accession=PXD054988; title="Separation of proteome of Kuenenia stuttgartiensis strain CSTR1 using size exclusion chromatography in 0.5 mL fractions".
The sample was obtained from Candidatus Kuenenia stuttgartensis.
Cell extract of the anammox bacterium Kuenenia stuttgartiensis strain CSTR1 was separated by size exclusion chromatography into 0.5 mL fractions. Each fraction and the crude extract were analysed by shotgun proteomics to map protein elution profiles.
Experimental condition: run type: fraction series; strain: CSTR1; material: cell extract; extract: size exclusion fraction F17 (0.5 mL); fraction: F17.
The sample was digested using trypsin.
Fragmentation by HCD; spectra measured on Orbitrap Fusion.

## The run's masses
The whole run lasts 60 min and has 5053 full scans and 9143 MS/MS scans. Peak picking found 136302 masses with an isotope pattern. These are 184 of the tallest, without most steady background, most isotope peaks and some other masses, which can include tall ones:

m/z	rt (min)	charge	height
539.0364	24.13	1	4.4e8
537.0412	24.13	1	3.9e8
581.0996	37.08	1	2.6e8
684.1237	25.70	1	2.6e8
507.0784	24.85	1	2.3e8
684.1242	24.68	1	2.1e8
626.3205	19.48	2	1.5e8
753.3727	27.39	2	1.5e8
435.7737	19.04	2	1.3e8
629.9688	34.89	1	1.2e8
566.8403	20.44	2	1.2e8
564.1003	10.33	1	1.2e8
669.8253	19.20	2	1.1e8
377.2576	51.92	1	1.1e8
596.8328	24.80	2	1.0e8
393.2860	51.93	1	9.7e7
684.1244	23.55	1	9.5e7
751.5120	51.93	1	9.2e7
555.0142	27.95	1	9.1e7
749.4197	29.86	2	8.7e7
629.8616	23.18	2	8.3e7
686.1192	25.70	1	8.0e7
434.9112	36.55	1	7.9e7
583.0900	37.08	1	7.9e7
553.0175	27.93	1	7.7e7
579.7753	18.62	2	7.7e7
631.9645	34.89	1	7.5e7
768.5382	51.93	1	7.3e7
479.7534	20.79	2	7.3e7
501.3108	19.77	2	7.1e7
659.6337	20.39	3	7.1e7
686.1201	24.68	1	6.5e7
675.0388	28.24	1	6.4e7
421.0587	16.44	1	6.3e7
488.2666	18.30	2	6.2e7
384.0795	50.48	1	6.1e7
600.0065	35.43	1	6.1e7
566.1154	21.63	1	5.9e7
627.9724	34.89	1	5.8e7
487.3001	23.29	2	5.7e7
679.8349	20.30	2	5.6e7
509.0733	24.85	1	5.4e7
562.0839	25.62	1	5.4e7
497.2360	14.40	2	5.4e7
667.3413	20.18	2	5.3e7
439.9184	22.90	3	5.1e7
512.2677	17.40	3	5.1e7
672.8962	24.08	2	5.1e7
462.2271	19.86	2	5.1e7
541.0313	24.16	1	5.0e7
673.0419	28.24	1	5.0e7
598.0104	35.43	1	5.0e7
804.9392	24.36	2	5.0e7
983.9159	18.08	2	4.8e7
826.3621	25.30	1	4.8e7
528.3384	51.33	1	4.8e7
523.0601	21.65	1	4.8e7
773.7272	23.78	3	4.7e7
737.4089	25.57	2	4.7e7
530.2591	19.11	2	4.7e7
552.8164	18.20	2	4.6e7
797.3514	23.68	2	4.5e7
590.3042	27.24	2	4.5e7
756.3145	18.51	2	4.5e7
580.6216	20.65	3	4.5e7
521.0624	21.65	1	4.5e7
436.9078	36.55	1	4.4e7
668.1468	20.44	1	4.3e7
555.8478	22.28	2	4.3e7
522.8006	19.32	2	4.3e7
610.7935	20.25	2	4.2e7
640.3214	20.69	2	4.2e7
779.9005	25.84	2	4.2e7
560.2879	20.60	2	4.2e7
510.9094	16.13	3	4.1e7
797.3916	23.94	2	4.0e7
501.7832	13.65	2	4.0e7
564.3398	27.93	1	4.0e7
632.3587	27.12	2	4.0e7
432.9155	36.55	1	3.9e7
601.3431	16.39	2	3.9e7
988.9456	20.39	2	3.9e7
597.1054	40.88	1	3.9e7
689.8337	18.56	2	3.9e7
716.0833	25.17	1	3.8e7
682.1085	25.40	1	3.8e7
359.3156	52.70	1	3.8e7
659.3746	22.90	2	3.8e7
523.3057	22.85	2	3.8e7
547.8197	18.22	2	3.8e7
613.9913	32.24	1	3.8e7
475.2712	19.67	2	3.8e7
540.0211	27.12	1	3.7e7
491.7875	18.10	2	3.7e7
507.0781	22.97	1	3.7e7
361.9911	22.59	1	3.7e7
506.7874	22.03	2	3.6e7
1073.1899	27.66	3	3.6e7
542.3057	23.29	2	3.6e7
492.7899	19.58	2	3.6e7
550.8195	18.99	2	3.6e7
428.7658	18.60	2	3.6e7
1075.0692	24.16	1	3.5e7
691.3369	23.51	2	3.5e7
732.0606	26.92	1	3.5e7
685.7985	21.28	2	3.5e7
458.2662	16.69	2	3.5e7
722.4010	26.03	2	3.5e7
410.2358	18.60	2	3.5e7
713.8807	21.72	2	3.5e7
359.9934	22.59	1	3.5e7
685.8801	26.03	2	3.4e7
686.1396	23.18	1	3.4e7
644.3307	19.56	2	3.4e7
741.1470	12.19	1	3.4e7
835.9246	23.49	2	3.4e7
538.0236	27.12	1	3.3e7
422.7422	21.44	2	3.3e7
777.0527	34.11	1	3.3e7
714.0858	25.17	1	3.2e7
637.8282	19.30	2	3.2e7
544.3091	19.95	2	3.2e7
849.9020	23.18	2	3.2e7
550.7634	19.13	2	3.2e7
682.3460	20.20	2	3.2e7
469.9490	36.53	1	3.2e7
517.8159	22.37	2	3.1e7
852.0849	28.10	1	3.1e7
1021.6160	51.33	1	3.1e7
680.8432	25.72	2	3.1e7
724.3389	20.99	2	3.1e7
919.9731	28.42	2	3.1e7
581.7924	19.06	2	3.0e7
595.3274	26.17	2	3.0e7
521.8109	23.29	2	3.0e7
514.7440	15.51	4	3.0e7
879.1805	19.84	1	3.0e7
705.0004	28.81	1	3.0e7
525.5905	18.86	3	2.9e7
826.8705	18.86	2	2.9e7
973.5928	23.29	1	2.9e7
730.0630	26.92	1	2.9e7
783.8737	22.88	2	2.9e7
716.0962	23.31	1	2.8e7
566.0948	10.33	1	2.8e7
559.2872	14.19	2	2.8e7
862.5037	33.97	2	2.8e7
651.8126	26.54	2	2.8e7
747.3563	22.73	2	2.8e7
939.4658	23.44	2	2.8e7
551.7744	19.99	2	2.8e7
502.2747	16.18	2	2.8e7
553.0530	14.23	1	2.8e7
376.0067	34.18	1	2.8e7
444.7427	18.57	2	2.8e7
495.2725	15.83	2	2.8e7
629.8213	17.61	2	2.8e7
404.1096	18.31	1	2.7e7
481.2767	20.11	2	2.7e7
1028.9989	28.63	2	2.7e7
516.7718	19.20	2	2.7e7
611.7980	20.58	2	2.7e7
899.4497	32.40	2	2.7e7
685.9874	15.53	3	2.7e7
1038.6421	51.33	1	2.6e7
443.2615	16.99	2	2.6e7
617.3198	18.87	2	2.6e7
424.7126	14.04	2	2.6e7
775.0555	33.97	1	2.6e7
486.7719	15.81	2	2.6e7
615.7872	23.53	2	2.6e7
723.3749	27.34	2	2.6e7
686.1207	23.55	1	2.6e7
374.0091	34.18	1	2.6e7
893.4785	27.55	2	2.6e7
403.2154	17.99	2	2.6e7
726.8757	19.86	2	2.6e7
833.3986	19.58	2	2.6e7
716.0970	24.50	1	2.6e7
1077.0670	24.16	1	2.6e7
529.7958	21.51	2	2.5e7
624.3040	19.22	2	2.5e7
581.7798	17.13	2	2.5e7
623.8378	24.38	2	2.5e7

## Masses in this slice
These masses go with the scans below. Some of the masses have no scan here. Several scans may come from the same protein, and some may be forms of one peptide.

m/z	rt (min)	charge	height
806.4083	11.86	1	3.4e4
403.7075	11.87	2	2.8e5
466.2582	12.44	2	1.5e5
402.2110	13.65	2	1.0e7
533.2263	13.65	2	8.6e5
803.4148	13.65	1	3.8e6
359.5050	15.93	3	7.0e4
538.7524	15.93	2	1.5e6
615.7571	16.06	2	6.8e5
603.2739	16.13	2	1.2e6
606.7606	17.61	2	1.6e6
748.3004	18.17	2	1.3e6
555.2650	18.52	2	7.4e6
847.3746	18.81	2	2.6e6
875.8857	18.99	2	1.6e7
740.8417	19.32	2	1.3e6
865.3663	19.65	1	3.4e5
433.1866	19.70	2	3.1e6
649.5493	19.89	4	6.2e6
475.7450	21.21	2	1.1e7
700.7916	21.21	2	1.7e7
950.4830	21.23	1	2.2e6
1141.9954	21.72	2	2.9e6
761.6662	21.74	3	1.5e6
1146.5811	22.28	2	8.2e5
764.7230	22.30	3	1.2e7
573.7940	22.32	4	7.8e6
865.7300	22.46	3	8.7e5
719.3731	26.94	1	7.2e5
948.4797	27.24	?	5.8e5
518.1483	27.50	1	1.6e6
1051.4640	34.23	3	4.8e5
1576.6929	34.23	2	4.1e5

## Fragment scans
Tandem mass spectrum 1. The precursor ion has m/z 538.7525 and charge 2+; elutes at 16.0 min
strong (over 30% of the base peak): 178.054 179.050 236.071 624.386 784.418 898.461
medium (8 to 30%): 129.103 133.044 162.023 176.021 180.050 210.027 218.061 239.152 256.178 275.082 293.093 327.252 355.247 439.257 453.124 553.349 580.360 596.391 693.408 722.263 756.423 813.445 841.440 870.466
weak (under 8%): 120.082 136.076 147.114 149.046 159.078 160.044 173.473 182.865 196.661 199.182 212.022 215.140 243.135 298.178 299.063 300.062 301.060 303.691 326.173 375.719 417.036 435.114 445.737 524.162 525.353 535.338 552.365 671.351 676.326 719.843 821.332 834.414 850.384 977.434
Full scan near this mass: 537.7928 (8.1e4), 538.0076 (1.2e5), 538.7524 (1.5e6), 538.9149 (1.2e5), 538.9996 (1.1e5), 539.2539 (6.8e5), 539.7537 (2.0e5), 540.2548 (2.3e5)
Fragment matches: 179.05 y1 +C(cam) | 236.07 y2 +G | 293.09 y3 +G | 453.12 y4 +C(cam) | 524.16 y5 +A | 722.26 y7 +PT | 821.33 y8 +V | 977.43 y9 +R | 256.18 b2 +VR | 355.25 b3 +V | 553.35 b5 +PT | 624.39 b6 +A | 784.42 b7 +C(cam) | 841.44 b8 +G | 898.46 b9 +G | 218.06 y2-H2O | 275.08 y3-H2O | 435.11 y4-H2O | 239.15 b2-NH3 | 535.34 b5-H2O | 303.69 b6-H2O++ | 327.25 a3 | 525.35 a5 | 596.39 a6 | 756.42 a7 | 813.45 a8 | 870.47 a9 | 298.18 int(VPT) | 133.04 imm C(cam)
Peptide call: VRVPTAC(cam)GGC(cam)
Confidence: high
Protein: Dissimilatory sulfite reductase (Desulfoviridin), alpha and beta subunits (asrC, Q1Q5M8, Kuenenia stuttgartiensis)

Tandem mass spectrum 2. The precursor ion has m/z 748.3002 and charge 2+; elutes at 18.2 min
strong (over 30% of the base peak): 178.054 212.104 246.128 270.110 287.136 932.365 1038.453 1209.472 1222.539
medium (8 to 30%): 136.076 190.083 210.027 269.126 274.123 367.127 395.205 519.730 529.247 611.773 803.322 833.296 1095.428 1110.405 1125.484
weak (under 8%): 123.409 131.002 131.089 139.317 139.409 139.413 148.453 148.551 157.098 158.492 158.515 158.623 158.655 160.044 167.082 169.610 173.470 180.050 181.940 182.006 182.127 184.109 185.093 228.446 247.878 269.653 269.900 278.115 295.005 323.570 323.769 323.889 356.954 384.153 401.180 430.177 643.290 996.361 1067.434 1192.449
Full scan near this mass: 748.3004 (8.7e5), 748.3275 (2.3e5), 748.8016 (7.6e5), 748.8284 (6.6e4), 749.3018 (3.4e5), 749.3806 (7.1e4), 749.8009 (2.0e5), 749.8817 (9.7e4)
Fragment matches: 190.08 y2 +NG | 287.14 y3 +P | 401.18 y4 +N | 529.25 b5 | 643.29 b7 +GG | 803.32 b8 +C(cam) | 932.37 b9 +E | 1095.43 b10 +Y | 1209.47 b11 +N | 269.13 y3-H2O | 270.11 y3-NH3 | 384.15 y4-NH3 | 1192.45 b11-NH3 | 1067.43 a10 | 430.18 int(PTAC(cam)) | 136.08 imm Y
Peptide call: VPTAC(cam)GGC(cam)EYNPNG
Confidence: high
Protein: Dissimilatory sulfite reductase (Desulfoviridin), alpha and beta subunits (asrC, Q1Q5M8, Kuenenia stuttgartiensis)

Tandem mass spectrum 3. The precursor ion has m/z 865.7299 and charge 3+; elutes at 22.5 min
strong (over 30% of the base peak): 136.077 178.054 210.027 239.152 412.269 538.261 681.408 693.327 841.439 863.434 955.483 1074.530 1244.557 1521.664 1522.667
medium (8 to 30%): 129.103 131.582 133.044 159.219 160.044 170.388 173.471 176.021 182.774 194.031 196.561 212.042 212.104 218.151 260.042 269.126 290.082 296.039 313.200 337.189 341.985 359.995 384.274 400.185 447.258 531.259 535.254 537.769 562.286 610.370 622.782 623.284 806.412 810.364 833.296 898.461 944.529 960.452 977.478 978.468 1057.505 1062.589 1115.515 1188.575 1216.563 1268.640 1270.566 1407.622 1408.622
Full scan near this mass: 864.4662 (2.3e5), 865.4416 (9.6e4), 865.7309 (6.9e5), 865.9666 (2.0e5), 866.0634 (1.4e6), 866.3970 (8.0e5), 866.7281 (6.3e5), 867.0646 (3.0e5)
Fragment matches: 218.15 y2 +AK | 447.26 y4 +TQ | 562.29 y5 +D | 693.33 y6 +M | 806.41 y7 +I | 863.43 y8 +G | 977.48 y9 +N | 1074.53 y10 +P | 537.77 y10++ | 1188.58 y11 +N | 313.20 b2 +(cam)-VR | 412.27 b3 +V | 610.37 b5 +PT | 681.41 b6 +A | 841.44 b7 +C(cam) | 898.46 b8 +G | 955.48 b9 +G | 1115.52 b10 +C(cam) | 1244.56 b11 +E | 622.78 b11++ | 1407.62 b12 +Y | 1521.66 b13 +N | 960.45 y9-NH3 | 1057.51 y10-NH3 | 129.10 a1 | 384.27 a3 | 1216.56 a11 | 212.10 int(NP) | 269.13 int(PNG) | 290.08 int(C(cam)E) | 133.04 imm C(cam) | 136.08 imm Y | 623.28 b11++ iso1 | 1408.62 b12 iso1 | 1522.67 b13 iso1
Peptide call: (cam)-VRVPTAC(cam)GGC(cam)EYNPNGIMDTQAK
Confidence: medium
Protein: Dissimilatory sulfite reductase (Desulfoviridin), alpha and beta subunits (asrC, Q1Q5M8, Kuenenia stuttgartiensis), if the peptide is right

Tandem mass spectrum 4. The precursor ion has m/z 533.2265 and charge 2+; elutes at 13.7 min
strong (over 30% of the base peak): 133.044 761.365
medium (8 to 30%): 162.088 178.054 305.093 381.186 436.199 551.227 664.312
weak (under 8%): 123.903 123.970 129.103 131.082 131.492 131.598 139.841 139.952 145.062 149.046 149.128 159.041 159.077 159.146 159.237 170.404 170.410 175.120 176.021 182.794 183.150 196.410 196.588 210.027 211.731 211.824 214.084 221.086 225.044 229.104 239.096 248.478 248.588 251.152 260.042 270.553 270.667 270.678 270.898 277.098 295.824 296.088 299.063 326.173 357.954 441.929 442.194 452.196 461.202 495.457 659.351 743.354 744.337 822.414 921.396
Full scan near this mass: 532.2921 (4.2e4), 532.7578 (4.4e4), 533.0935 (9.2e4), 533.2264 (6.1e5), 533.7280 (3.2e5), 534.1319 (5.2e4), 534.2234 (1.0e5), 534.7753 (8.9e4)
Fragment matches: 175.12 y1 +R | 436.20 y3 +C(cam)T | 551.23 y4 +D | 664.31 y5 +I | 761.37 y6 +P | 381.19 y6++ | 921.40 y7 +C(cam) | 461.20 y7++ | 145.06 b2 +SG | 305.09 b3 +C(cam) | 743.35 y6-H2O | 744.34 y6-NH3 | 452.20 y7-H2O++ | 277.10 a3 | 326.17 int(PID) | 133.04 imm C(cam)
Peptide call: SGC(cam)PIDC(cam)TR
Confidence: high
Protein: Dissimilatory sulfite reductase (Desulfoviridin), alpha and beta subunits (asrC, Q1Q5M8, Kuenenia stuttgartiensis)

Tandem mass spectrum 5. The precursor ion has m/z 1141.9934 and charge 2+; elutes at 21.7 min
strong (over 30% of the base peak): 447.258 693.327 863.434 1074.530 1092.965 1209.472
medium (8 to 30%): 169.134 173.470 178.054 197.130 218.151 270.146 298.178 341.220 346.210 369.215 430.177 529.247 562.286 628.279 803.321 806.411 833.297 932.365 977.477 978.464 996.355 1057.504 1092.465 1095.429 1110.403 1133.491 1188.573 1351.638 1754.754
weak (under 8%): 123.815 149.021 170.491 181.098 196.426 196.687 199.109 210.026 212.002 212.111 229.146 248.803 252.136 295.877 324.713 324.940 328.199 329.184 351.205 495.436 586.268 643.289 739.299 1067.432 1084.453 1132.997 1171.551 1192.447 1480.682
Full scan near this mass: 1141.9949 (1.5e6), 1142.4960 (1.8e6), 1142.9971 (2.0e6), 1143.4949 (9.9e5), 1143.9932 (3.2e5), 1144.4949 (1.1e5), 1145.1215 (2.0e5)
Relative to scan 2, the neutral mass is about 787.39 Da heavier. Shared peaks include scan 2's b5, b7, b8, b9, b10 and b11. Moved by the same mass: scan 2's y2 to 977.48 (y9 here), y3 to 1074.53 (y10 here), y4 to 1188.57 (y11 here).
Fragment matches: 218.15 y2 +AK | 346.21 y3 +Q | 447.26 y4 +T | 562.29 y5 +D | 693.33 y6 +M | 806.41 y7 +I | 863.43 y8 +G | 977.48 y9 +N | 1074.53 y10 +P | 1188.57 y11 +N | 1351.64 y12 +Y | 1480.68 y13 +E | 1754.75 y16 +GGC(cam) | 1092.47 y20++ | 197.13 b2 +VP | 298.18 b3 +T | 369.22 b4 +A | 529.25 b5 +C(cam) | 586.27 b6 +G | 643.29 b7 +G | 803.32 b8 +C(cam) | 932.37 b9 +E | 1095.43 b10 +Y | 1209.47 b11 +N | 328.20 y3-H2O | 329.18 y3-NH3 | 1057.50 y10-NH3 | 1171.55 y11-NH3 | 351.21 b4-H2O | 1192.45 b11-NH3 | 169.13 a2 | 341.22 a4 | 1067.43 a10 | 1133.00 prec-H2O++ | 1133.49 prec-NH3++ | 181.10 int(PT-H2O) | 199.11 int(PT) | 252.14 int(PTA-H2O) | 270.15 int(PTA) | 430.18 int(PTAC(cam)) | 628.28 int(PNGIMD) | 1092.97 y20++ iso1
Peptide call: VPTAC(cam)GGC(cam)EYNPNGIMDTQAK
Confidence: high
Protein: Dissimilatory sulfite reductase (Desulfoviridin), alpha and beta subunits (asrC, Q1Q5M8, Kuenenia stuttgartiensis)

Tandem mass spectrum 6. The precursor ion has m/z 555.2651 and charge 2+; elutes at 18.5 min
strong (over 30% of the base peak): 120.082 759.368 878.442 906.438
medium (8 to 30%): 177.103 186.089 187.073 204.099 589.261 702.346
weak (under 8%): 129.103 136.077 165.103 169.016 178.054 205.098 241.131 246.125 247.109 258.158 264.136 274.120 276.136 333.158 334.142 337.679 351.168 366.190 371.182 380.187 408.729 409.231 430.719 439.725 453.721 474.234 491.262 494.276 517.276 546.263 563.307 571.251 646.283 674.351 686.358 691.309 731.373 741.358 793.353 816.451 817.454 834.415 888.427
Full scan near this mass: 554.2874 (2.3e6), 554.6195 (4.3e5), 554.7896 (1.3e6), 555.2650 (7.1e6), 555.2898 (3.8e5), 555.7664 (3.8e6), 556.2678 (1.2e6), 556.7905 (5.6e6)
Fragment matches: 204.10 y2 +QG | 351.17 y3 +F | 258.16 b2 +TR | 474.23 b4 +ES | 589.26 b5 +D | 702.35 b6 +L | 759.37 b7 +G | 380.19 b7++ | 906.44 b8 +F | 453.72 b8++ | 186.09 y2-H2O | 187.07 y2-NH3 | 333.16 y3-H2O | 334.14 y3-NH3 | 241.13 b2-NH3 | 571.25 b5-H2O | 741.36 b7-H2O | 371.18 b7-H2O++ | 888.43 b8-H2O | 674.35 a6 | 731.37 a7 | 878.44 a8 | 546.26 prec-H2O++ | 177.10 int(GF-CO) | 205.10 int(GF) | 276.14 int(FQ) | 120.08 imm F
Peptide call: TRESDLGFQG
Confidence: high
Protein: Dissimilatory sulfite reductase (Desulfoviridin), alpha and beta subunits (asrC, Q1Q5M8, Kuenenia stuttgartiensis)

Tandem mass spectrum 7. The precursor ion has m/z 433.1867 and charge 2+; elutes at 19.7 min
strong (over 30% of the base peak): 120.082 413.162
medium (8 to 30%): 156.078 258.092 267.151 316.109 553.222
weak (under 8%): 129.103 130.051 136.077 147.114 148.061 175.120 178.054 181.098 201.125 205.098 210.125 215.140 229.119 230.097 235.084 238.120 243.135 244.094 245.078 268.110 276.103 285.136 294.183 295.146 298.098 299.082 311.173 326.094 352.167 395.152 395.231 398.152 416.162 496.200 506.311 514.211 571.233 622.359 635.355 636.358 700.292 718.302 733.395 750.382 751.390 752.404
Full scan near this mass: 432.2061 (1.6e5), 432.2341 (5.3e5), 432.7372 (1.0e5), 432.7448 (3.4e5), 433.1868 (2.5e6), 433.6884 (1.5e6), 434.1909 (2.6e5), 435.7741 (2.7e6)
Fragment matches: 156.08 y1 +H | 316.11 y2 +C(cam) | 413.16 y3 +P | 514.21 y4 +T | 571.23 y5 +G | 718.30 y6 +F | 295.15 b2 +FF | 352.17 b3 +G | 298.10 y2-H2O | 395.15 y3-H2O | 496.20 y4-H2O | 553.22 y5-H2O | 700.29 y6-H2O | 267.15 a2 | 205.10 int(FG) | 230.10 int(PC(cam)-CO) | 258.09 int(PC(cam)) | 416.16 int(GTPC(cam)) | 120.08 imm F
Peptide call: FFGTPC(cam)H
Confidence: high
Protein: Dissimilatory sulfite reductase (Desulfoviridin), alpha and beta subunits (asrC, Q1Q5M8, Kuenenia stuttgartiensis)

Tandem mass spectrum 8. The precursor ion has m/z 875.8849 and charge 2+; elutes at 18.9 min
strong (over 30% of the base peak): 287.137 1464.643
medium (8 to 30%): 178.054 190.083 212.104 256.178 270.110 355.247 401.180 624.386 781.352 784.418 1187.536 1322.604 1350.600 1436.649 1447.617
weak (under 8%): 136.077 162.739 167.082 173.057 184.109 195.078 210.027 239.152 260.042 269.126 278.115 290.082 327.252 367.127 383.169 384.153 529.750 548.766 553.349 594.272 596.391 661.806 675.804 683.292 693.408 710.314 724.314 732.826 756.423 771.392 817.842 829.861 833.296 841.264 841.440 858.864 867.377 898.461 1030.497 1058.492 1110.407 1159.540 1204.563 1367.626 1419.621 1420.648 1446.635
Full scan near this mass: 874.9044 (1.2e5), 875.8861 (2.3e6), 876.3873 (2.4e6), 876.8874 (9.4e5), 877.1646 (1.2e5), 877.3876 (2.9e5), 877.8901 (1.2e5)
Relative to scan 2, this peptide measures about 255.17 Da heavier. The peaks in common include scan 2's y2, y3 and y4. Shifted by that mass: that scan's b5 to 784.42 (b7 here), b7 to 898.46 (b9 here), b8 to 1058.49 (b10 here), b9 to 1187.54 (b11 here), b10 to 1350.60 (b12 here).
Fragment matches: 190.08 y2 +NG | 287.14 y3 +P | 401.18 y4 +N | 256.18 b2 +VR | 355.25 b3 +V | 553.35 b5 +PT | 624.39 b6 +A | 784.42 b7 +C(cam) | 841.44 b8 +G | 898.46 b9 +G | 1058.49 b10 +C(cam) | 529.75 b10++ | 1187.54 b11 +E | 594.27 b11++ | 1350.60 b12 +Y | 675.80 b12++ | 1464.64 b13 +N | 732.83 b13++ | 781.35 b14++ +P | 173.06 y2-NH3 | 269.13 y3-H2O | 270.11 y3-NH3 | 383.17 y4-H2O | 384.15 y4-NH3 | 817.84 y15-NH3++ | 239.15 b2-NH3 | 1446.64 b13-H2O | 1447.62 b13-NH3 | 724.31 b13-NH3++ | 829.86 b15-NH3++ | 327.25 a3 | 596.39 a6 | 756.42 a7 | 1030.50 a10 | 1159.54 a11 | 1322.60 a12 | 1436.65 a13 | 867.38 prec-NH3++ | 184.11 int(NP-CO) | 212.10 int(NP) | 278.12 int(YN) | 290.08 int(C(cam)E) | 136.08 imm Y
Peptide call: VRVPTAC(cam)GGC(cam)EYNPNG
Confidence: high
Protein: Dissimilatory sulfite reductase (Desulfoviridin), alpha and beta subunits (asrC, Q1Q5M8, Kuenenia stuttgartiensis)

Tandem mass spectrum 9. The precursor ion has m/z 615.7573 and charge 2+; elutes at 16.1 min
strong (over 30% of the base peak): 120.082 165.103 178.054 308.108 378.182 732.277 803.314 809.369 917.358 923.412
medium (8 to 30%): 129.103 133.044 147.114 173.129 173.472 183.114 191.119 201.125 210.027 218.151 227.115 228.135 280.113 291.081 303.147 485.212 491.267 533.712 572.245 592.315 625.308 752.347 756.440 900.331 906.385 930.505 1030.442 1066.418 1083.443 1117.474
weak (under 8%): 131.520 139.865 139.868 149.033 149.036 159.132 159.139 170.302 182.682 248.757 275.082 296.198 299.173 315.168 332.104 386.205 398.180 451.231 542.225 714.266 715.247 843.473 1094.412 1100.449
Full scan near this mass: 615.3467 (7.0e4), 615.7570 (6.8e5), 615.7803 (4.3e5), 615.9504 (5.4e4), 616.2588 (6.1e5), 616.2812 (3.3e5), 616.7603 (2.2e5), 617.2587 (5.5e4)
Fragment matches: 147.11 y1 +K | 218.15 y2 +A | 378.18 y3 +C(cam) | 491.27 y4 +L | 592.32 y5 +T | 752.35 y6 +C(cam) | 809.37 y7 +G | 923.41 y8 +N | 1083.44 y9 +C(cam) | 542.23 y9++ | 308.11 b2 +FC(cam) | 129.10 y1-H2O | 201.13 y2-NH3 | 906.39 y8-NH3 | 1066.42 y9-NH3 | 533.71 y9-NH3++ | 280.11 a2 | 275.08 int(C(cam)N) | 332.10 int(C(cam)NG) | 120.08 imm F | 133.04 imm C(cam)
Peptide call: FC(cam)NGC(cam)TLC(cam)AK
Confidence: high
Protein: Dissimilatory sulfite reductase (Desulfoviridin), alpha and beta subunits (asrC, Q1Q5M8, Kuenenia stuttgartiensis)

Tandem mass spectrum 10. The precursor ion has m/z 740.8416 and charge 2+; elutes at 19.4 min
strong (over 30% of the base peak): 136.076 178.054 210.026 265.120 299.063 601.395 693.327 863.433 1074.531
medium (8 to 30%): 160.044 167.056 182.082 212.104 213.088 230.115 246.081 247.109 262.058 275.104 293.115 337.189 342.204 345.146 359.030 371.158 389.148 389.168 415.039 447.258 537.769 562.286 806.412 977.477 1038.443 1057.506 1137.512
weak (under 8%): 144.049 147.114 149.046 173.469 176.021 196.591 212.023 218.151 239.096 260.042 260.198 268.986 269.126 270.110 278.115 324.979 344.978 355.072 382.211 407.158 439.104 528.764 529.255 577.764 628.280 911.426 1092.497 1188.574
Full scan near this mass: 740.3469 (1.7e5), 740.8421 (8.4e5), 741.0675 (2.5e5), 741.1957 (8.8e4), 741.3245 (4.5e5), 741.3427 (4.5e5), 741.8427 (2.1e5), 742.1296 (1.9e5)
Relative to scan 5, this peptide measures about 802.30 Da lighter. Recurring here: that scan's y4, y5, y6, y7, y8, y9, y10 and y11. Moved by the same mass: scan 5's b11 to 407.16 (b3 here).
Fragment matches: 147.11 y1 +K | 218.15 y2 +A | 447.26 y4 +TQ | 562.29 y5 +D | 693.33 y6 +M | 806.41 y7 +I | 863.43 y8 +G | 977.48 y9 +N | 1074.53 y10 +P | 537.77 y10++ | 1188.57 y11 +N | 293.12 b2 +EY | 407.16 b3 +N | 1057.51 y10-NH3 | 528.76 y10-H2O++ | 529.26 y10-NH3++ | 275.10 b2-H2O | 389.15 b3-H2O | 265.12 a2 | 212.10 int(NP) | 230.12 int(TQ) | 269.13 int(PNG) | 278.12 int(YN) | 382.21 int(PNGI) | 628.28 int(PNGIMD) | 136.08 imm Y
Peptide call: EYNPNGIMDTQAK
Confidence: high
Protein: Dissimilatory sulfite reductase (Desulfoviridin), alpha and beta subunits (asrC, Q1Q5M8, Kuenenia stuttgartiensis)

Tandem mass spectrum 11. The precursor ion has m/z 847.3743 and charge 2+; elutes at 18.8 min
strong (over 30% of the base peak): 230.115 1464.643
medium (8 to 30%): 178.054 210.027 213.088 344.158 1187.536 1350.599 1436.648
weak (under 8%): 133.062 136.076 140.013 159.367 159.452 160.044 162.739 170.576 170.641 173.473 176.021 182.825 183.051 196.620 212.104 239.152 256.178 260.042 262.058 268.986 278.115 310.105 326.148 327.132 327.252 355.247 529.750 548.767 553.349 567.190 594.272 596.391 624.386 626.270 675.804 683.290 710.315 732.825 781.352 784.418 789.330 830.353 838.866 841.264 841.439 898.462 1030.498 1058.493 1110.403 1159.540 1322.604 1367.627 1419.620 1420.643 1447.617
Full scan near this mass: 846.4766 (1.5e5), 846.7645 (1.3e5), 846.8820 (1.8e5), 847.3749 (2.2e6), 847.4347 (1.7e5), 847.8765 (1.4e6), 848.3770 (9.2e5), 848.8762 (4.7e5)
Compared with scan 8, this peptide measures about 57.02 Da lighter. Shared peaks include that scan's b10++, b11, b11++, b12, b12++, b13, b13++ and b14++. Shifted by that mass: that scan's y2 to 133.06 (y1 here), y3 to 230.12 (y2 here), y4 to 344.16 (y3 here).
Fragment matches: 133.06 y1 +N | 230.12 y2 +P | 344.16 y3 +N | 256.18 b2 +VR | 355.25 b3 +V | 553.35 b5 +PT | 624.39 b6 +A | 784.42 b7 +C(cam) | 841.44 b8 +G | 898.46 b9 +G | 1058.49 b10 +C(cam) | 529.75 b10++ | 1187.54 b11 +E | 594.27 b11++ | 1350.60 b12 +Y | 675.80 b12++ | 1464.64 b13 +N | 732.83 b13++ | 781.35 b14++ +P | 212.10 y2-H2O | 213.09 y2-NH3 | 326.15 y3-H2O | 327.13 y3-NH3 | 789.33 y14-NH3++ | 239.15 b2-NH3 | 1447.62 b13-NH3 | 327.25 a3 | 596.39 a6 | 1030.50 a10 | 1159.54 a11 | 1322.60 a12 | 1436.65 a13 | 838.87 prec-NH3++ | 278.12 int(YN) | 567.19 int(C(cam)EYN) | 136.08 imm Y
Peptide call: VRVPTAC(cam)GGC(cam)EYNPN
Confidence: high
Protein: Dissimilatory sulfite reductase (Desulfoviridin), alpha and beta subunits (asrC, Q1Q5M8, Kuenenia stuttgartiensis)

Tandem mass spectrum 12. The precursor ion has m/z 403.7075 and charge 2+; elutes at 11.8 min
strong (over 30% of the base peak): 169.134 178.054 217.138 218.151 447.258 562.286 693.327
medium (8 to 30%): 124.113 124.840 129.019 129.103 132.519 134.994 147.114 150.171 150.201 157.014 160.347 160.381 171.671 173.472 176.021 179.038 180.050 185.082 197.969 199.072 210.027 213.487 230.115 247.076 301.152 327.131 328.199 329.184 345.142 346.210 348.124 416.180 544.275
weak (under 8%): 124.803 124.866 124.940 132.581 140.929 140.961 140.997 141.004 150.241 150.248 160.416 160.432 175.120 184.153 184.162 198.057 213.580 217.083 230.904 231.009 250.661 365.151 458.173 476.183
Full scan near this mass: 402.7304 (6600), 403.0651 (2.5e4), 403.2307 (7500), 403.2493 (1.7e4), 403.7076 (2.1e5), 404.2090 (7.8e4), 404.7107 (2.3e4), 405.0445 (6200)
Against scan 10, this peptide measures about 674.27 Da lighter. Shared peaks include scan 10's y1, y2, y4, y5 and y6.
Fragment matches: 147.11 y1 +K | 218.15 y2 +A | 346.21 y3 +Q | 447.26 y4 +T | 562.29 y5 +D | 693.33 y6 +M | 129.10 y1-H2O | 328.20 y3-H2O | 329.18 y3-NH3 | 544.28 y5-H2O | 217.14 a2 | 301.15 int(TQA) | 327.13 int(DTQ-H2O) | 345.14 int(DTQ) | 348.12 int(MDT) | 416.18 int(DTQA) | 476.18 int(MDTQ)
Peptide call: IMDTQAK
Confidence: high
Protein: Dissimilatory sulfite reductase (Desulfoviridin), alpha and beta subunits (asrC, Q1Q5M8, Kuenenia stuttgartiensis)

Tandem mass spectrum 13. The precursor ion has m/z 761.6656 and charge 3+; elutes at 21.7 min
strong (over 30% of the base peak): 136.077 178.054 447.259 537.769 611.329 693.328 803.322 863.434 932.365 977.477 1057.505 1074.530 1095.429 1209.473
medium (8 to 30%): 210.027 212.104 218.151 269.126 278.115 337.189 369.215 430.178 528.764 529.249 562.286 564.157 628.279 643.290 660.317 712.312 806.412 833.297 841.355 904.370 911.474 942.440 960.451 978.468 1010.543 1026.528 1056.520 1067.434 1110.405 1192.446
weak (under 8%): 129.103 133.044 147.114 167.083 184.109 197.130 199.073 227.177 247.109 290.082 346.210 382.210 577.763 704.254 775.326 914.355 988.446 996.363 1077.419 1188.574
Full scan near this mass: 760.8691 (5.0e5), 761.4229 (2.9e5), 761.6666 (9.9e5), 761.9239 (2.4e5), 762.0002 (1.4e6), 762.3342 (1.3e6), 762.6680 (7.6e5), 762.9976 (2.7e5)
The same neutral mass as scan 5, in a different charge state and at about the same time. The peaks in common include that scan's y4, y5, y6, y7, y8, y9, y10 and y11.
Fragment matches: 147.11 y1 +K | 218.15 y2 +A | 346.21 y3 +Q | 447.26 y4 +T | 562.29 y5 +D | 693.33 y6 +M | 806.41 y7 +I | 863.43 y8 +G | 977.48 y9 +N | 1074.53 y10 +P | 537.77 y10++ | 1188.57 y11 +N | 197.13 b2 +VP | 369.22 b4 +TA | 529.25 b5 +C(cam) | 643.29 b7 +GG | 803.32 b8 +C(cam) | 932.37 b9 +E | 1095.43 b10 +Y | 1209.47 b11 +N | 129.10 y1-H2O | 960.45 y9-NH3 | 1056.52 y10-H2O | 1057.51 y10-NH3 | 528.76 y10-H2O++ | 914.36 b9-H2O | 1077.42 b10-H2O | 1192.45 b11-NH3 | 775.33 a8 | 904.37 a9 | 1067.43 a10 | 184.11 int(NP-CO) | 212.10 int(NP) | 269.13 int(PNG) | 278.12 int(YN) | 290.08 int(C(cam)E) | 382.21 int(PNGI) | 430.18 int(PTAC(cam)) | 628.28 int(PNGIMD) | 133.04 imm C(cam) | 136.08 imm Y
Peptide call: VPTAC(cam)GGC(cam)EYNPNGIMDTQAK
Confidence: fairly high
Protein: Dissimilatory sulfite reductase (Desulfoviridin), alpha and beta subunits (asrC, Q1Q5M8, Kuenenia stuttgartiensis)

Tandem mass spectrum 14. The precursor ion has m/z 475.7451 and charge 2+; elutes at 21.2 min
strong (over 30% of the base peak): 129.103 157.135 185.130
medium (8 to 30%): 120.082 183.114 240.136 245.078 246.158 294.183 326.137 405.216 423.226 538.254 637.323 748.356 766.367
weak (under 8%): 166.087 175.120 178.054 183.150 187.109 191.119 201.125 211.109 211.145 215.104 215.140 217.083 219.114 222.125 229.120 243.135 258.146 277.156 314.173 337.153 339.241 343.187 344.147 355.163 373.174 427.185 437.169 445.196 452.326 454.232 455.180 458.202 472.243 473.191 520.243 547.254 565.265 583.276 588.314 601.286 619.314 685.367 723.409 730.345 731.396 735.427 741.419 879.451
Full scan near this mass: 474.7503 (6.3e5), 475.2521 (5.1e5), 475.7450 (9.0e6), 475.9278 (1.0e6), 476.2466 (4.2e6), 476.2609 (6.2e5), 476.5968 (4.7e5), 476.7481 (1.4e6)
Fragment matches: 166.09 y1 +F | 294.18 y2 +K | 423.23 y3 +E | 538.25 y4 +D | 637.32 y5 +V | 766.37 y6 +E | 879.45 y7 +L | 185.13 b2 +AL | 314.17 b3 +E | 277.16 y2-NH3 | 405.22 y3-H2O | 520.24 y4-H2O | 619.31 y5-H2O | 748.36 y6-H2O | 157.14 a2 | 187.11 int(VD-CO) | 201.13 int(EV-CO) | 211.11 int(EV-H2O) | 215.10 int(VD) | 215.14 int(LE-CO) | 217.08 int(DE-CO) | 229.12 int(EV) | 240.14 int(EK-H2O) | 243.14 int(LE) | 245.08 int(DE) | 258.15 int(EK) | 326.14 int(EVD-H2O) | 344.15 int(EVD) | 355.16 int(DEK-H2O) | 373.17 int(DEK) | 472.24 int(VDEK) | 473.19 int(EVDE) | 120.08 imm F
Peptide call: ALEVDEKF
Confidence: high
Protein: Dissimilatory sulfite reductase (Desulfoviridin), alpha and beta subunits (asrC, Q1Q5M8, Kuenenia stuttgartiensis)

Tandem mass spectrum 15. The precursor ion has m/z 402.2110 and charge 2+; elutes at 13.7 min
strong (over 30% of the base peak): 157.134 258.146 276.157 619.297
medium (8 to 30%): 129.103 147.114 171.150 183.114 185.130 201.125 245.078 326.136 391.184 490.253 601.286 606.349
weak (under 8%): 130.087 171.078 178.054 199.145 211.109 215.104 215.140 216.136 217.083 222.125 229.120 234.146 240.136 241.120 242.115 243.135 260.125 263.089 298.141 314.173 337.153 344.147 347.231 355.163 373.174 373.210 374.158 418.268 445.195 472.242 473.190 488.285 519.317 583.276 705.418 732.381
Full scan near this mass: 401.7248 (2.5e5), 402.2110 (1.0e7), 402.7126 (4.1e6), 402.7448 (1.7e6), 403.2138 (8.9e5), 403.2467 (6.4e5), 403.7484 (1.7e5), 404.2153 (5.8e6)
Against scan 14, this peptide measures about 147.07 Da lighter. Recurring here: scan 14's b2 and b3. Shifted by that mass: scan 14's y2 to 147.11 (y1 here), y3 to 276.16 (y2 here), y4 to 391.18 (y3 here), y5 to 490.25 (y4 here), y6 to 619.30 (y5 here).
Fragment matches: 147.11 y1 +K | 276.16 y2 +E | 391.18 y3 +D | 490.25 y4 +V | 619.30 y5 +E | 732.38 y6 +L | 185.13 b2 +AL | 314.17 b3 +E | 129.10 y1-H2O | 130.09 y1-NH3 | 258.15 y2-H2O | 373.17 y3-H2O | 374.16 y3-NH3 | 472.24 y4-H2O | 601.29 y5-H2O | 157.13 a2 | 201.13 int(EV-CO) | 211.11 int(EV-H2O) | 215.10 int(VD) | 215.14 int(LE-CO) | 217.08 int(DE-CO) | 229.12 int(EV) | 243.14 int(LE) | 245.08 int(DE) | 326.14 int(EVD-H2O) | 344.15 int(EVD) | 473.19 int(EVDE)
Peptide call: ALEVDEK
Confidence: high
Protein: Dissimilatory sulfite reductase (Desulfoviridin), alpha and beta subunits (asrC, Q1Q5M8, Kuenenia stuttgartiensis)

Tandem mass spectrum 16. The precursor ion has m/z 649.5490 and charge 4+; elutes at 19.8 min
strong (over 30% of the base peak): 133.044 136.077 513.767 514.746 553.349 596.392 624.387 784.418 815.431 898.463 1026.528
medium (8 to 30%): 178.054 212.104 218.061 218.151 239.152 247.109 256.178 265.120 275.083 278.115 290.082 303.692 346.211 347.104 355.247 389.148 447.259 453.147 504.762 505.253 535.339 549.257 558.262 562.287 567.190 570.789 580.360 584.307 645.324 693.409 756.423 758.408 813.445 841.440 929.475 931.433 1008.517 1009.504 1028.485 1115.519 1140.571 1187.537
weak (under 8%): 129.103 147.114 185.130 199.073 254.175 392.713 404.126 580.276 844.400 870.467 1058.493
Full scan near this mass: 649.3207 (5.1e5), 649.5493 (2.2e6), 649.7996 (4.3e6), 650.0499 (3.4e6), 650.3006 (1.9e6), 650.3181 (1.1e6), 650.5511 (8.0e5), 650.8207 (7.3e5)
Fragment matches: no assignments
Peptide call: unknown

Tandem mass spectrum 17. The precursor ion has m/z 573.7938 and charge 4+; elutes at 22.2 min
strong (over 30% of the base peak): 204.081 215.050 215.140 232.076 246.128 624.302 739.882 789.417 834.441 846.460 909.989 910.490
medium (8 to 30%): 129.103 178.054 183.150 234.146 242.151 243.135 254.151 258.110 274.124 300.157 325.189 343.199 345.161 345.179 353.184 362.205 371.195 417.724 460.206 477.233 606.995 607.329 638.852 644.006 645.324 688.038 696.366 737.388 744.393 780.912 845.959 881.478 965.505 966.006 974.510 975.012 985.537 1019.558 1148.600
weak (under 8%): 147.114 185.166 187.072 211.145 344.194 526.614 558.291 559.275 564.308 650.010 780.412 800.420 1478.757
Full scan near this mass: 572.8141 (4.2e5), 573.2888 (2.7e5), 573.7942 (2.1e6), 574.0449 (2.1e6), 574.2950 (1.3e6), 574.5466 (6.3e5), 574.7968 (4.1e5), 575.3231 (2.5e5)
Fragment matches: 147.11 y1 +K | 234.15 y2 +S | 362.21 y3 +Q | 477.23 y4 +D | 624.30 y5 +F | 737.39 y6 +I | 834.44 y7 +P | 417.72 y7++ | 1019.56 y9 +GK | 1148.60 y10 +E | 638.85 y11++ +K | 696.37 y12++ +D | 1478.76 y13 +S | 739.88 y13++ | 789.42 y14++ +V | 526.61 y14+++ | 845.96 y15++ +I | 564.31 y15+++ | 881.48 y16++ +A | 909.99 y17++ +G | 607.00 y17+++ | 974.51 y18++ +E | 650.01 y18+++ | 232.08 b2 +AC(cam) | 345.16 b3 +L | 129.10 y1-H2O | 344.19 y3-H2O | 345.18 y3-NH3 | 460.21 y4-NH3 | 780.41 y14-H2O++ | 965.51 y18-H2O++ | 966.01 y18-NH3++ | 204.08 a2 | 183.15 int(PI-CO) | 187.07 int(EG) | 211.15 int(PI) | 215.14 int(LE-CO) | 242.15 int(GAI) | 243.14 int(LE) | 246.13 int(C(cam)L-CO) | 258.11 int(EGA) | 274.12 int(C(cam)L) | 300.16 int(LEG) | 371.20 int(LEGA) | 607.33 y17+++ iso1 | 780.91 y14-H2O++ iso1 | 846.46 y15++ iso1 | 910.49 y17++ iso1 | 975.01 y18++ iso1
Peptide call: AC(cam)LEGAIVSDKEGKPIFDQSK
Confidence: high
Protein: Dissimilatory sulfite reductase (Desulfoviridin), alpha and beta subunits (asrC, Q1Q5M8, Kuenenia stuttgartiensis)

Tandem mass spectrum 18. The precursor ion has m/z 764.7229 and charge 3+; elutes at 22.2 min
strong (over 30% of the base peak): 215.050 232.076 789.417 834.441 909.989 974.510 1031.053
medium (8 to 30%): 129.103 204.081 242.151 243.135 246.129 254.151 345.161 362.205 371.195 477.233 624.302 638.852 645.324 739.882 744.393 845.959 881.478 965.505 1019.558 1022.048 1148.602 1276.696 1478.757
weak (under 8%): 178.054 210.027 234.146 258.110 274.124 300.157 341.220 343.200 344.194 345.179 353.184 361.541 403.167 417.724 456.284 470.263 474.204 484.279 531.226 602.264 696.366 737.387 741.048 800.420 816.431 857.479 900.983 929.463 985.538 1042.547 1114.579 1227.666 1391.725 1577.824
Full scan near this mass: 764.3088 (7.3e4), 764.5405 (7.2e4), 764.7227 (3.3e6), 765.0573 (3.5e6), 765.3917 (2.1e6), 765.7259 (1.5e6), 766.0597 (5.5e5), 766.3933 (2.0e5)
Same neutral mass as scan 17, in a different charge state and at about the same time. Recurring here: that scan's y12++, y13, y13++, y14++, y15++, y16++, y17++ and y18++.
Fragment matches: 234.15 y2 +SK | 362.21 y3 +Q | 477.23 y4 +D | 624.30 y5 +F | 737.39 y6 +I | 834.44 y7 +P | 417.72 y7++ | 1019.56 y9 +GK | 1148.60 y10 +E | 1276.70 y11 +K | 638.85 y11++ | 1391.73 y12 +D | 696.37 y12++ | 1478.76 y13 +S | 739.88 y13++ | 1577.82 y14 +V | 789.42 y14++ | 845.96 y15++ +I | 881.48 y16++ +A | 909.99 y17++ +G | 974.51 y18++ +E | 1031.05 y19++ +L | 741.05 y20+++ +C(cam) | 232.08 b2 +AC(cam) | 345.16 b3 +L | 474.20 b4 +E | 531.23 b5 +G | 602.26 b6 +A | 129.10 y1-H2O | 344.19 y3-H2O | 345.18 y3-NH3 | 816.43 y7-H2O | 900.98 y17-H2O++ | 965.51 y18-H2O++ | 1022.05 y19-H2O++ | 204.08 a2 | 242.15 int(GAI) | 243.14 int(LE) | 246.13 int(C(cam)L-CO) | 258.11 int(EGA) | 274.12 int(C(cam)L) | 300.16 int(LEG) | 341.22 int(GAIV) | 371.20 int(LEGA) | 403.17 int(C(cam)LE)
Peptide call: AC(cam)LEGAIVSDKEGKPIFDQSK
Confidence: high
Protein: Dissimilatory sulfite reductase (Desulfoviridin), alpha and beta subunits (asrC, Q1Q5M8, Kuenenia stuttgartiensis)

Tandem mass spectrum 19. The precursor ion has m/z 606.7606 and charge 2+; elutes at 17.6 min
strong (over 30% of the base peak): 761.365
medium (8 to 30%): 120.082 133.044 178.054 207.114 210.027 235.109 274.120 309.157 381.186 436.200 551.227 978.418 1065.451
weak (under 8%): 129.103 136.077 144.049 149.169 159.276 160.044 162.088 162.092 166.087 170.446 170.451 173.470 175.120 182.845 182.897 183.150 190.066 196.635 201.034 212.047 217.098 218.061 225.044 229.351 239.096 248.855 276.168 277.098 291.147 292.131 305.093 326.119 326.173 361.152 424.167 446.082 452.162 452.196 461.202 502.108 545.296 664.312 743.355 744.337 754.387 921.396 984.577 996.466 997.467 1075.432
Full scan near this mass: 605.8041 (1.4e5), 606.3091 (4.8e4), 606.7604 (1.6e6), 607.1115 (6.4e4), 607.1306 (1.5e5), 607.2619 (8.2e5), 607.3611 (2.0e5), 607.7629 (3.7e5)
Relative to scan 4, the neutral mass is about 147.07 Da heavier. Recurring here: scan 4's y1, y3, y4, y5, y6, y6++, y7 and y7++. Moved by the same mass: scan 4's b2 to 292.13 (b3 here), b3 to 452.16 (b4 here).
Fragment matches: 175.12 y1 +R | 276.17 y2 +T | 436.20 y3 +C(cam) | 551.23 y4 +D | 664.31 y5 +I | 761.37 y6 +P | 381.19 y6++ | 921.40 y7 +C(cam) | 461.20 y7++ | 978.42 y8 +G | 1065.45 y9 +S | 235.11 b2 +FS | 292.13 b3 +G | 452.16 b4 +C(cam) | 743.36 y6-H2O | 744.34 y6-NH3 | 452.20 y7-H2O++ | 217.10 b2-H2O | 274.12 b3-H2O | 207.11 a2 | 424.17 a4 | 190.07 int(GC(cam)-CO) | 218.06 int(GC(cam)) | 305.09 int(SGC(cam)) | 326.17 int(PID) | 120.08 imm F | 133.04 imm C(cam)
Peptide call: FSGC(cam)PIDC(cam)TR
Confidence: high
Protein: Dissimilatory sulfite reductase (Desulfoviridin), alpha and beta subunits (asrC, Q1Q5M8, Kuenenia stuttgartiensis)

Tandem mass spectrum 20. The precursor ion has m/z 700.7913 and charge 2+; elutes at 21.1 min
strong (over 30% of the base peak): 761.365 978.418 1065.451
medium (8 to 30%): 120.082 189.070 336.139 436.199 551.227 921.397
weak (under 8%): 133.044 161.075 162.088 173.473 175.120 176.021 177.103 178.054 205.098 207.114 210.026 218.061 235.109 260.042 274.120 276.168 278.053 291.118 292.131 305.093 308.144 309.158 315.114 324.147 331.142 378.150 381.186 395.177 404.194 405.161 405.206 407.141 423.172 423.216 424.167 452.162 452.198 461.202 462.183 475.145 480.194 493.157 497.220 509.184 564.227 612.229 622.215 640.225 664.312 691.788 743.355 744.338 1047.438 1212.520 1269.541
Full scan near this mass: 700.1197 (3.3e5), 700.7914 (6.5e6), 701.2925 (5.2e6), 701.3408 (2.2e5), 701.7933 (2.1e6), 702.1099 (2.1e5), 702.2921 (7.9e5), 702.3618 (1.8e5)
Against scan 19, the neutral mass is about 188.06 Da heavier. Shared peaks include scan 19's y4, y5, y6, y6++, y7, y7++, y8 and y9. Shifted by that mass: scan 19's b2 to 423.17 (b4 here), b3 to 480.19 (b5 here), b4 to 640.23 (b6 here).
Fragment matches: 175.12 y1 +R | 276.17 y2 +T | 436.20 y3 +C(cam) | 551.23 y4 +D | 664.31 y5 +I | 761.37 y6 +P | 381.19 y6++ | 921.40 y7 +C(cam) | 461.20 y7++ | 978.42 y8 +G | 1065.45 y9 +S | 1212.52 y10 +F | 1269.54 y11 +G | 189.07 b2 +MG | 336.14 b3 +F | 423.17 b4 +S | 480.19 b5 +G | 640.23 b6 +C(cam) | 743.36 y6-H2O | 744.34 y6-NH3 | 452.20 y7-H2O++ | 1047.44 y9-H2O | 405.16 b4-H2O | 462.18 b5-H2O | 622.22 b6-H2O | 161.08 a2 | 308.14 a3 | 395.18 a4 | 612.23 a6 | 691.79 prec-H2O++ | 177.10 int(GF-CO) | 205.10 int(GF) | 207.11 int(FS-CO) | 218.06 int(GC(cam)) | 235.11 int(FS) | 274.12 int(GFS-H2O) | 292.13 int(GFS) | 305.09 int(SGC(cam)) | 315.11 int(GC(cam)P) | 452.16 int(FSGC(cam)) | 120.08 imm F | 133.04 imm C(cam)
Peptide call: MGFSGC(cam)PIDC(cam)TR
Confidence: high
Protein: Dissimilatory sulfite reductase (Desulfoviridin), alpha and beta subunits (asrC, Q1Q5M8, Kuenenia stuttgartiensis)

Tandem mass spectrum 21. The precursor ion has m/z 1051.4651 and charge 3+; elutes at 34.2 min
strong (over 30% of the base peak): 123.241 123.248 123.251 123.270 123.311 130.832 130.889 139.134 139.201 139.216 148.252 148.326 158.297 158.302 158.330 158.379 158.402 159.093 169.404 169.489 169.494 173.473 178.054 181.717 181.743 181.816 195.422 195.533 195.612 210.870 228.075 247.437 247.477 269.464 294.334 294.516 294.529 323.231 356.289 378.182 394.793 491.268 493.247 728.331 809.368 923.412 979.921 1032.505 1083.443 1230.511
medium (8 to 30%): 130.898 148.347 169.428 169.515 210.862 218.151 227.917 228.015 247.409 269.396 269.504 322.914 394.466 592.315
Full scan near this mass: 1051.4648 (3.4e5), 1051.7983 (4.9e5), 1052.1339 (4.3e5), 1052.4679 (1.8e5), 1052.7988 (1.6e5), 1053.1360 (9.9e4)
Against scan 9, the neutral mass is about 1921.87 Da heavier. Shared peaks include scan 9's y2, y3, y4, y5, y7, y8 and y9.
Fragment matches: 218.15 y2 +AK | 378.18 y3 +C(cam) | 491.27 y4 +L | 592.32 y5 +T | 809.37 y7 +GC(cam) | 923.41 y8 +N | 1083.44 y9 +C(cam) | 1230.51 y10 +F | 1032.51 b10 | 728.33 int(PVWTED) | 159.09 imm W
Peptide call: ESDLGFQGVVYPVWTEDFC(cam)NGC(cam)TLC(cam)AK
Confidence: fairly high
Protein: Dissimilatory sulfite reductase (Desulfoviridin), alpha and beta subunits (asrC, Q1Q5M8, Kuenenia stuttgartiensis)

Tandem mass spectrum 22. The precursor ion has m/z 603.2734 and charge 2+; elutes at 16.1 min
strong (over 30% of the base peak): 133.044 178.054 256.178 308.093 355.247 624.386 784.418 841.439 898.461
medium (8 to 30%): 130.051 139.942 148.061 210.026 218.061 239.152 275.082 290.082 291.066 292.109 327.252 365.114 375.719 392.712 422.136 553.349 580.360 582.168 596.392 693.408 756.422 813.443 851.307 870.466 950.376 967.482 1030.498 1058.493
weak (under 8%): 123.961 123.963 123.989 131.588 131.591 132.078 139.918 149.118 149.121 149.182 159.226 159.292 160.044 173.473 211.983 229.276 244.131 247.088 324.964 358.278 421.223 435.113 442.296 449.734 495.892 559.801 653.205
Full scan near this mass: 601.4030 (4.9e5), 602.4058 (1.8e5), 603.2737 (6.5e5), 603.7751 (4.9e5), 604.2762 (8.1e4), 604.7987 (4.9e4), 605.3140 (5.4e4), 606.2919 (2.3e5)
Compared with scan 1, this peptide measures about 129.04 Da heavier. Recurring here: that scan's b2, b3, b5, b6, b7, b8 and b9. Moved by the same mass: scan 1's y1 to 308.09 (y2 here), y2 to 365.11 (y3 here), y3 to 422.14 (y4 here), y4 to 582.17 (y5 here), y5 to 653.21 (y6 here).
Fragment matches: 148.06 y1 +E | 308.09 y2 +C(cam) | 365.11 y3 +G | 422.14 y4 +G | 582.17 y5 +C(cam) | 653.21 y6 +A | 851.31 y8 +PT | 950.38 y9 +V | 256.18 b2 +VR | 355.25 b3 +V | 553.35 b5 +PT | 624.39 b6 +A | 784.42 b7 +C(cam) | 392.71 b7++ | 841.44 b8 +G | 421.22 b8++ | 898.46 b9 +G | 449.73 b9++ | 1058.49 b10 +C(cam) | 130.05 y1-H2O | 290.08 y2-H2O | 239.15 b2-NH3 | 327.25 a3 | 596.39 a6 | 756.42 a7 | 813.44 a8 | 870.47 a9 | 1030.50 a10 | 218.06 int(C(cam)G) | 275.08 int(C(cam)GG) | 435.11 int(C(cam)GGC(cam)) | 133.04 imm C(cam)
Peptide call: VRVPTAC(cam)GGC(cam)E
Confidence: high
Protein: Dissimilatory sulfite reductase (Desulfoviridin), alpha and beta subunits (asrC, Q1Q5M8, Kuenenia stuttgartiensis)

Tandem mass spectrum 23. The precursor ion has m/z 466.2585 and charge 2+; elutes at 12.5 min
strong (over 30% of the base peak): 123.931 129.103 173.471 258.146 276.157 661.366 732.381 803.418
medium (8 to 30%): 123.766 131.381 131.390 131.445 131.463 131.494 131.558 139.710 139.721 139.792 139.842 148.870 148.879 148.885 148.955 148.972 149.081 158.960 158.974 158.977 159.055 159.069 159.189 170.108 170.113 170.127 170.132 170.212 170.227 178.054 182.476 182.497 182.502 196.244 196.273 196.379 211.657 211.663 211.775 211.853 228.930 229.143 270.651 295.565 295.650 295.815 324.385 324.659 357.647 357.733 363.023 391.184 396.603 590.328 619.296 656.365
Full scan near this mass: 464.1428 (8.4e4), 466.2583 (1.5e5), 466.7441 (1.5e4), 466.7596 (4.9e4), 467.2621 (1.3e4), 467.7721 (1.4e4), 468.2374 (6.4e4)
Compared with scan 15, this peptide measures about 128.10 Da heavier. Shared peaks include scan 15's y2, y3, y5 and y6.
Fragment matches: 276.16 y2 +EK | 391.18 y3 +D | 619.30 y5 +EV | 732.38 y6 +L | 803.42 y7 +A | 656.37 b6 | 129.10 y1-H2O | 258.15 y2-H2O
Peptide call: KALEVDEK
Confidence: fairly high
Protein: Dissimilatory sulfite reductase (Desulfoviridin), alpha and beta subunits (asrC, Q1Q5M8, Kuenenia stuttgartiensis)

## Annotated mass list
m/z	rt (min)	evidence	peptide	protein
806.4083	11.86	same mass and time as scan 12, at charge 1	IMDTQAK	asrC
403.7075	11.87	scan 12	IMDTQAK	asrC
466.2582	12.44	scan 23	KALEVDEK	asrC
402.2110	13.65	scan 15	ALEVDEK	asrC
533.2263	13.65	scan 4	SGC(cam)PIDC(cam)TR	asrC
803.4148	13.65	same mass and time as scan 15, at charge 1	ALEVDEK	asrC
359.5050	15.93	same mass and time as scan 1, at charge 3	VRVPTAC(cam)GGC(cam)	asrC
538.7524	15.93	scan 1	VRVPTAC(cam)GGC(cam)	asrC
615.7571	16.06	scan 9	FC(cam)NGC(cam)TLC(cam)AK	asrC
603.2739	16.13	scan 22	VRVPTAC(cam)GGC(cam)E	asrC
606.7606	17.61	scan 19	FSGC(cam)PIDC(cam)TR	asrC
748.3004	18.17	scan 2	VPTAC(cam)GGC(cam)EYNPNG	asrC
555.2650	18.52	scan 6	TRESDLGFQG	asrC
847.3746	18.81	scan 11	VRVPTAC(cam)GGC(cam)EYNPN	asrC
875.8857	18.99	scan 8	VRVPTAC(cam)GGC(cam)EYNPNG	asrC
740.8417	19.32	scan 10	EYNPNGIMDTQAK	asrC
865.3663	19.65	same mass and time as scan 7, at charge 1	FFGTPC(cam)H	asrC
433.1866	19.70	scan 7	FFGTPC(cam)H	asrC
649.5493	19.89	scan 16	no label	-
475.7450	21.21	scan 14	ALEVDEKF	asrC
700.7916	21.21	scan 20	MGFSGC(cam)PIDC(cam)TR	asrC
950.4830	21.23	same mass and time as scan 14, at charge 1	ALEVDEKF	asrC
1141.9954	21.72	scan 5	VPTAC(cam)GGC(cam)EYNPNGIMDTQAK	asrC
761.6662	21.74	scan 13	VPTAC(cam)GGC(cam)EYNPNGIMDTQAK	asrC
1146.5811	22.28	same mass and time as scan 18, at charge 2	AC(cam)LEGAIVSDKEGKPIFDQSK	asrC
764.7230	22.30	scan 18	AC(cam)LEGAIVSDKEGKPIFDQSK	asrC
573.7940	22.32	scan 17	AC(cam)LEGAIVSDKEGKPIFDQSK	asrC
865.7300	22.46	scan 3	(cam)-VRVPTAC(cam)GGC(cam)EYNPNGIMDTQAK (uncertain)	asrC, if the peptide is right
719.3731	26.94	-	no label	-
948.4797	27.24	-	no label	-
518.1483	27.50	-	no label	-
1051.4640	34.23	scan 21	ESDLGFQGVVYPVWTEDFC(cam)NGC(cam)TLC(cam)AK	asrC
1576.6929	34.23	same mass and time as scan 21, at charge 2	ESDLGFQGVVYPVWTEDFC(cam)NGC(cam)TLC(cam)AK	asrC

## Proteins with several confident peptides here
- Scans 1, 2, 4, 5, 6, 7, 8, 9, 10, 11, 12, 13, 14, 15, 17, 18, 19, 20, 21, 22 and 23: 19 peptides of Dissimilatory sulfite reductase (Desulfoviridin), alpha and beta subunits (asrC, Q1Q5M8, Kuenenia stuttgartiensis). These scans cover residues 100-136 and 141-202 of its 296 residues. Scan 3 may belong here too.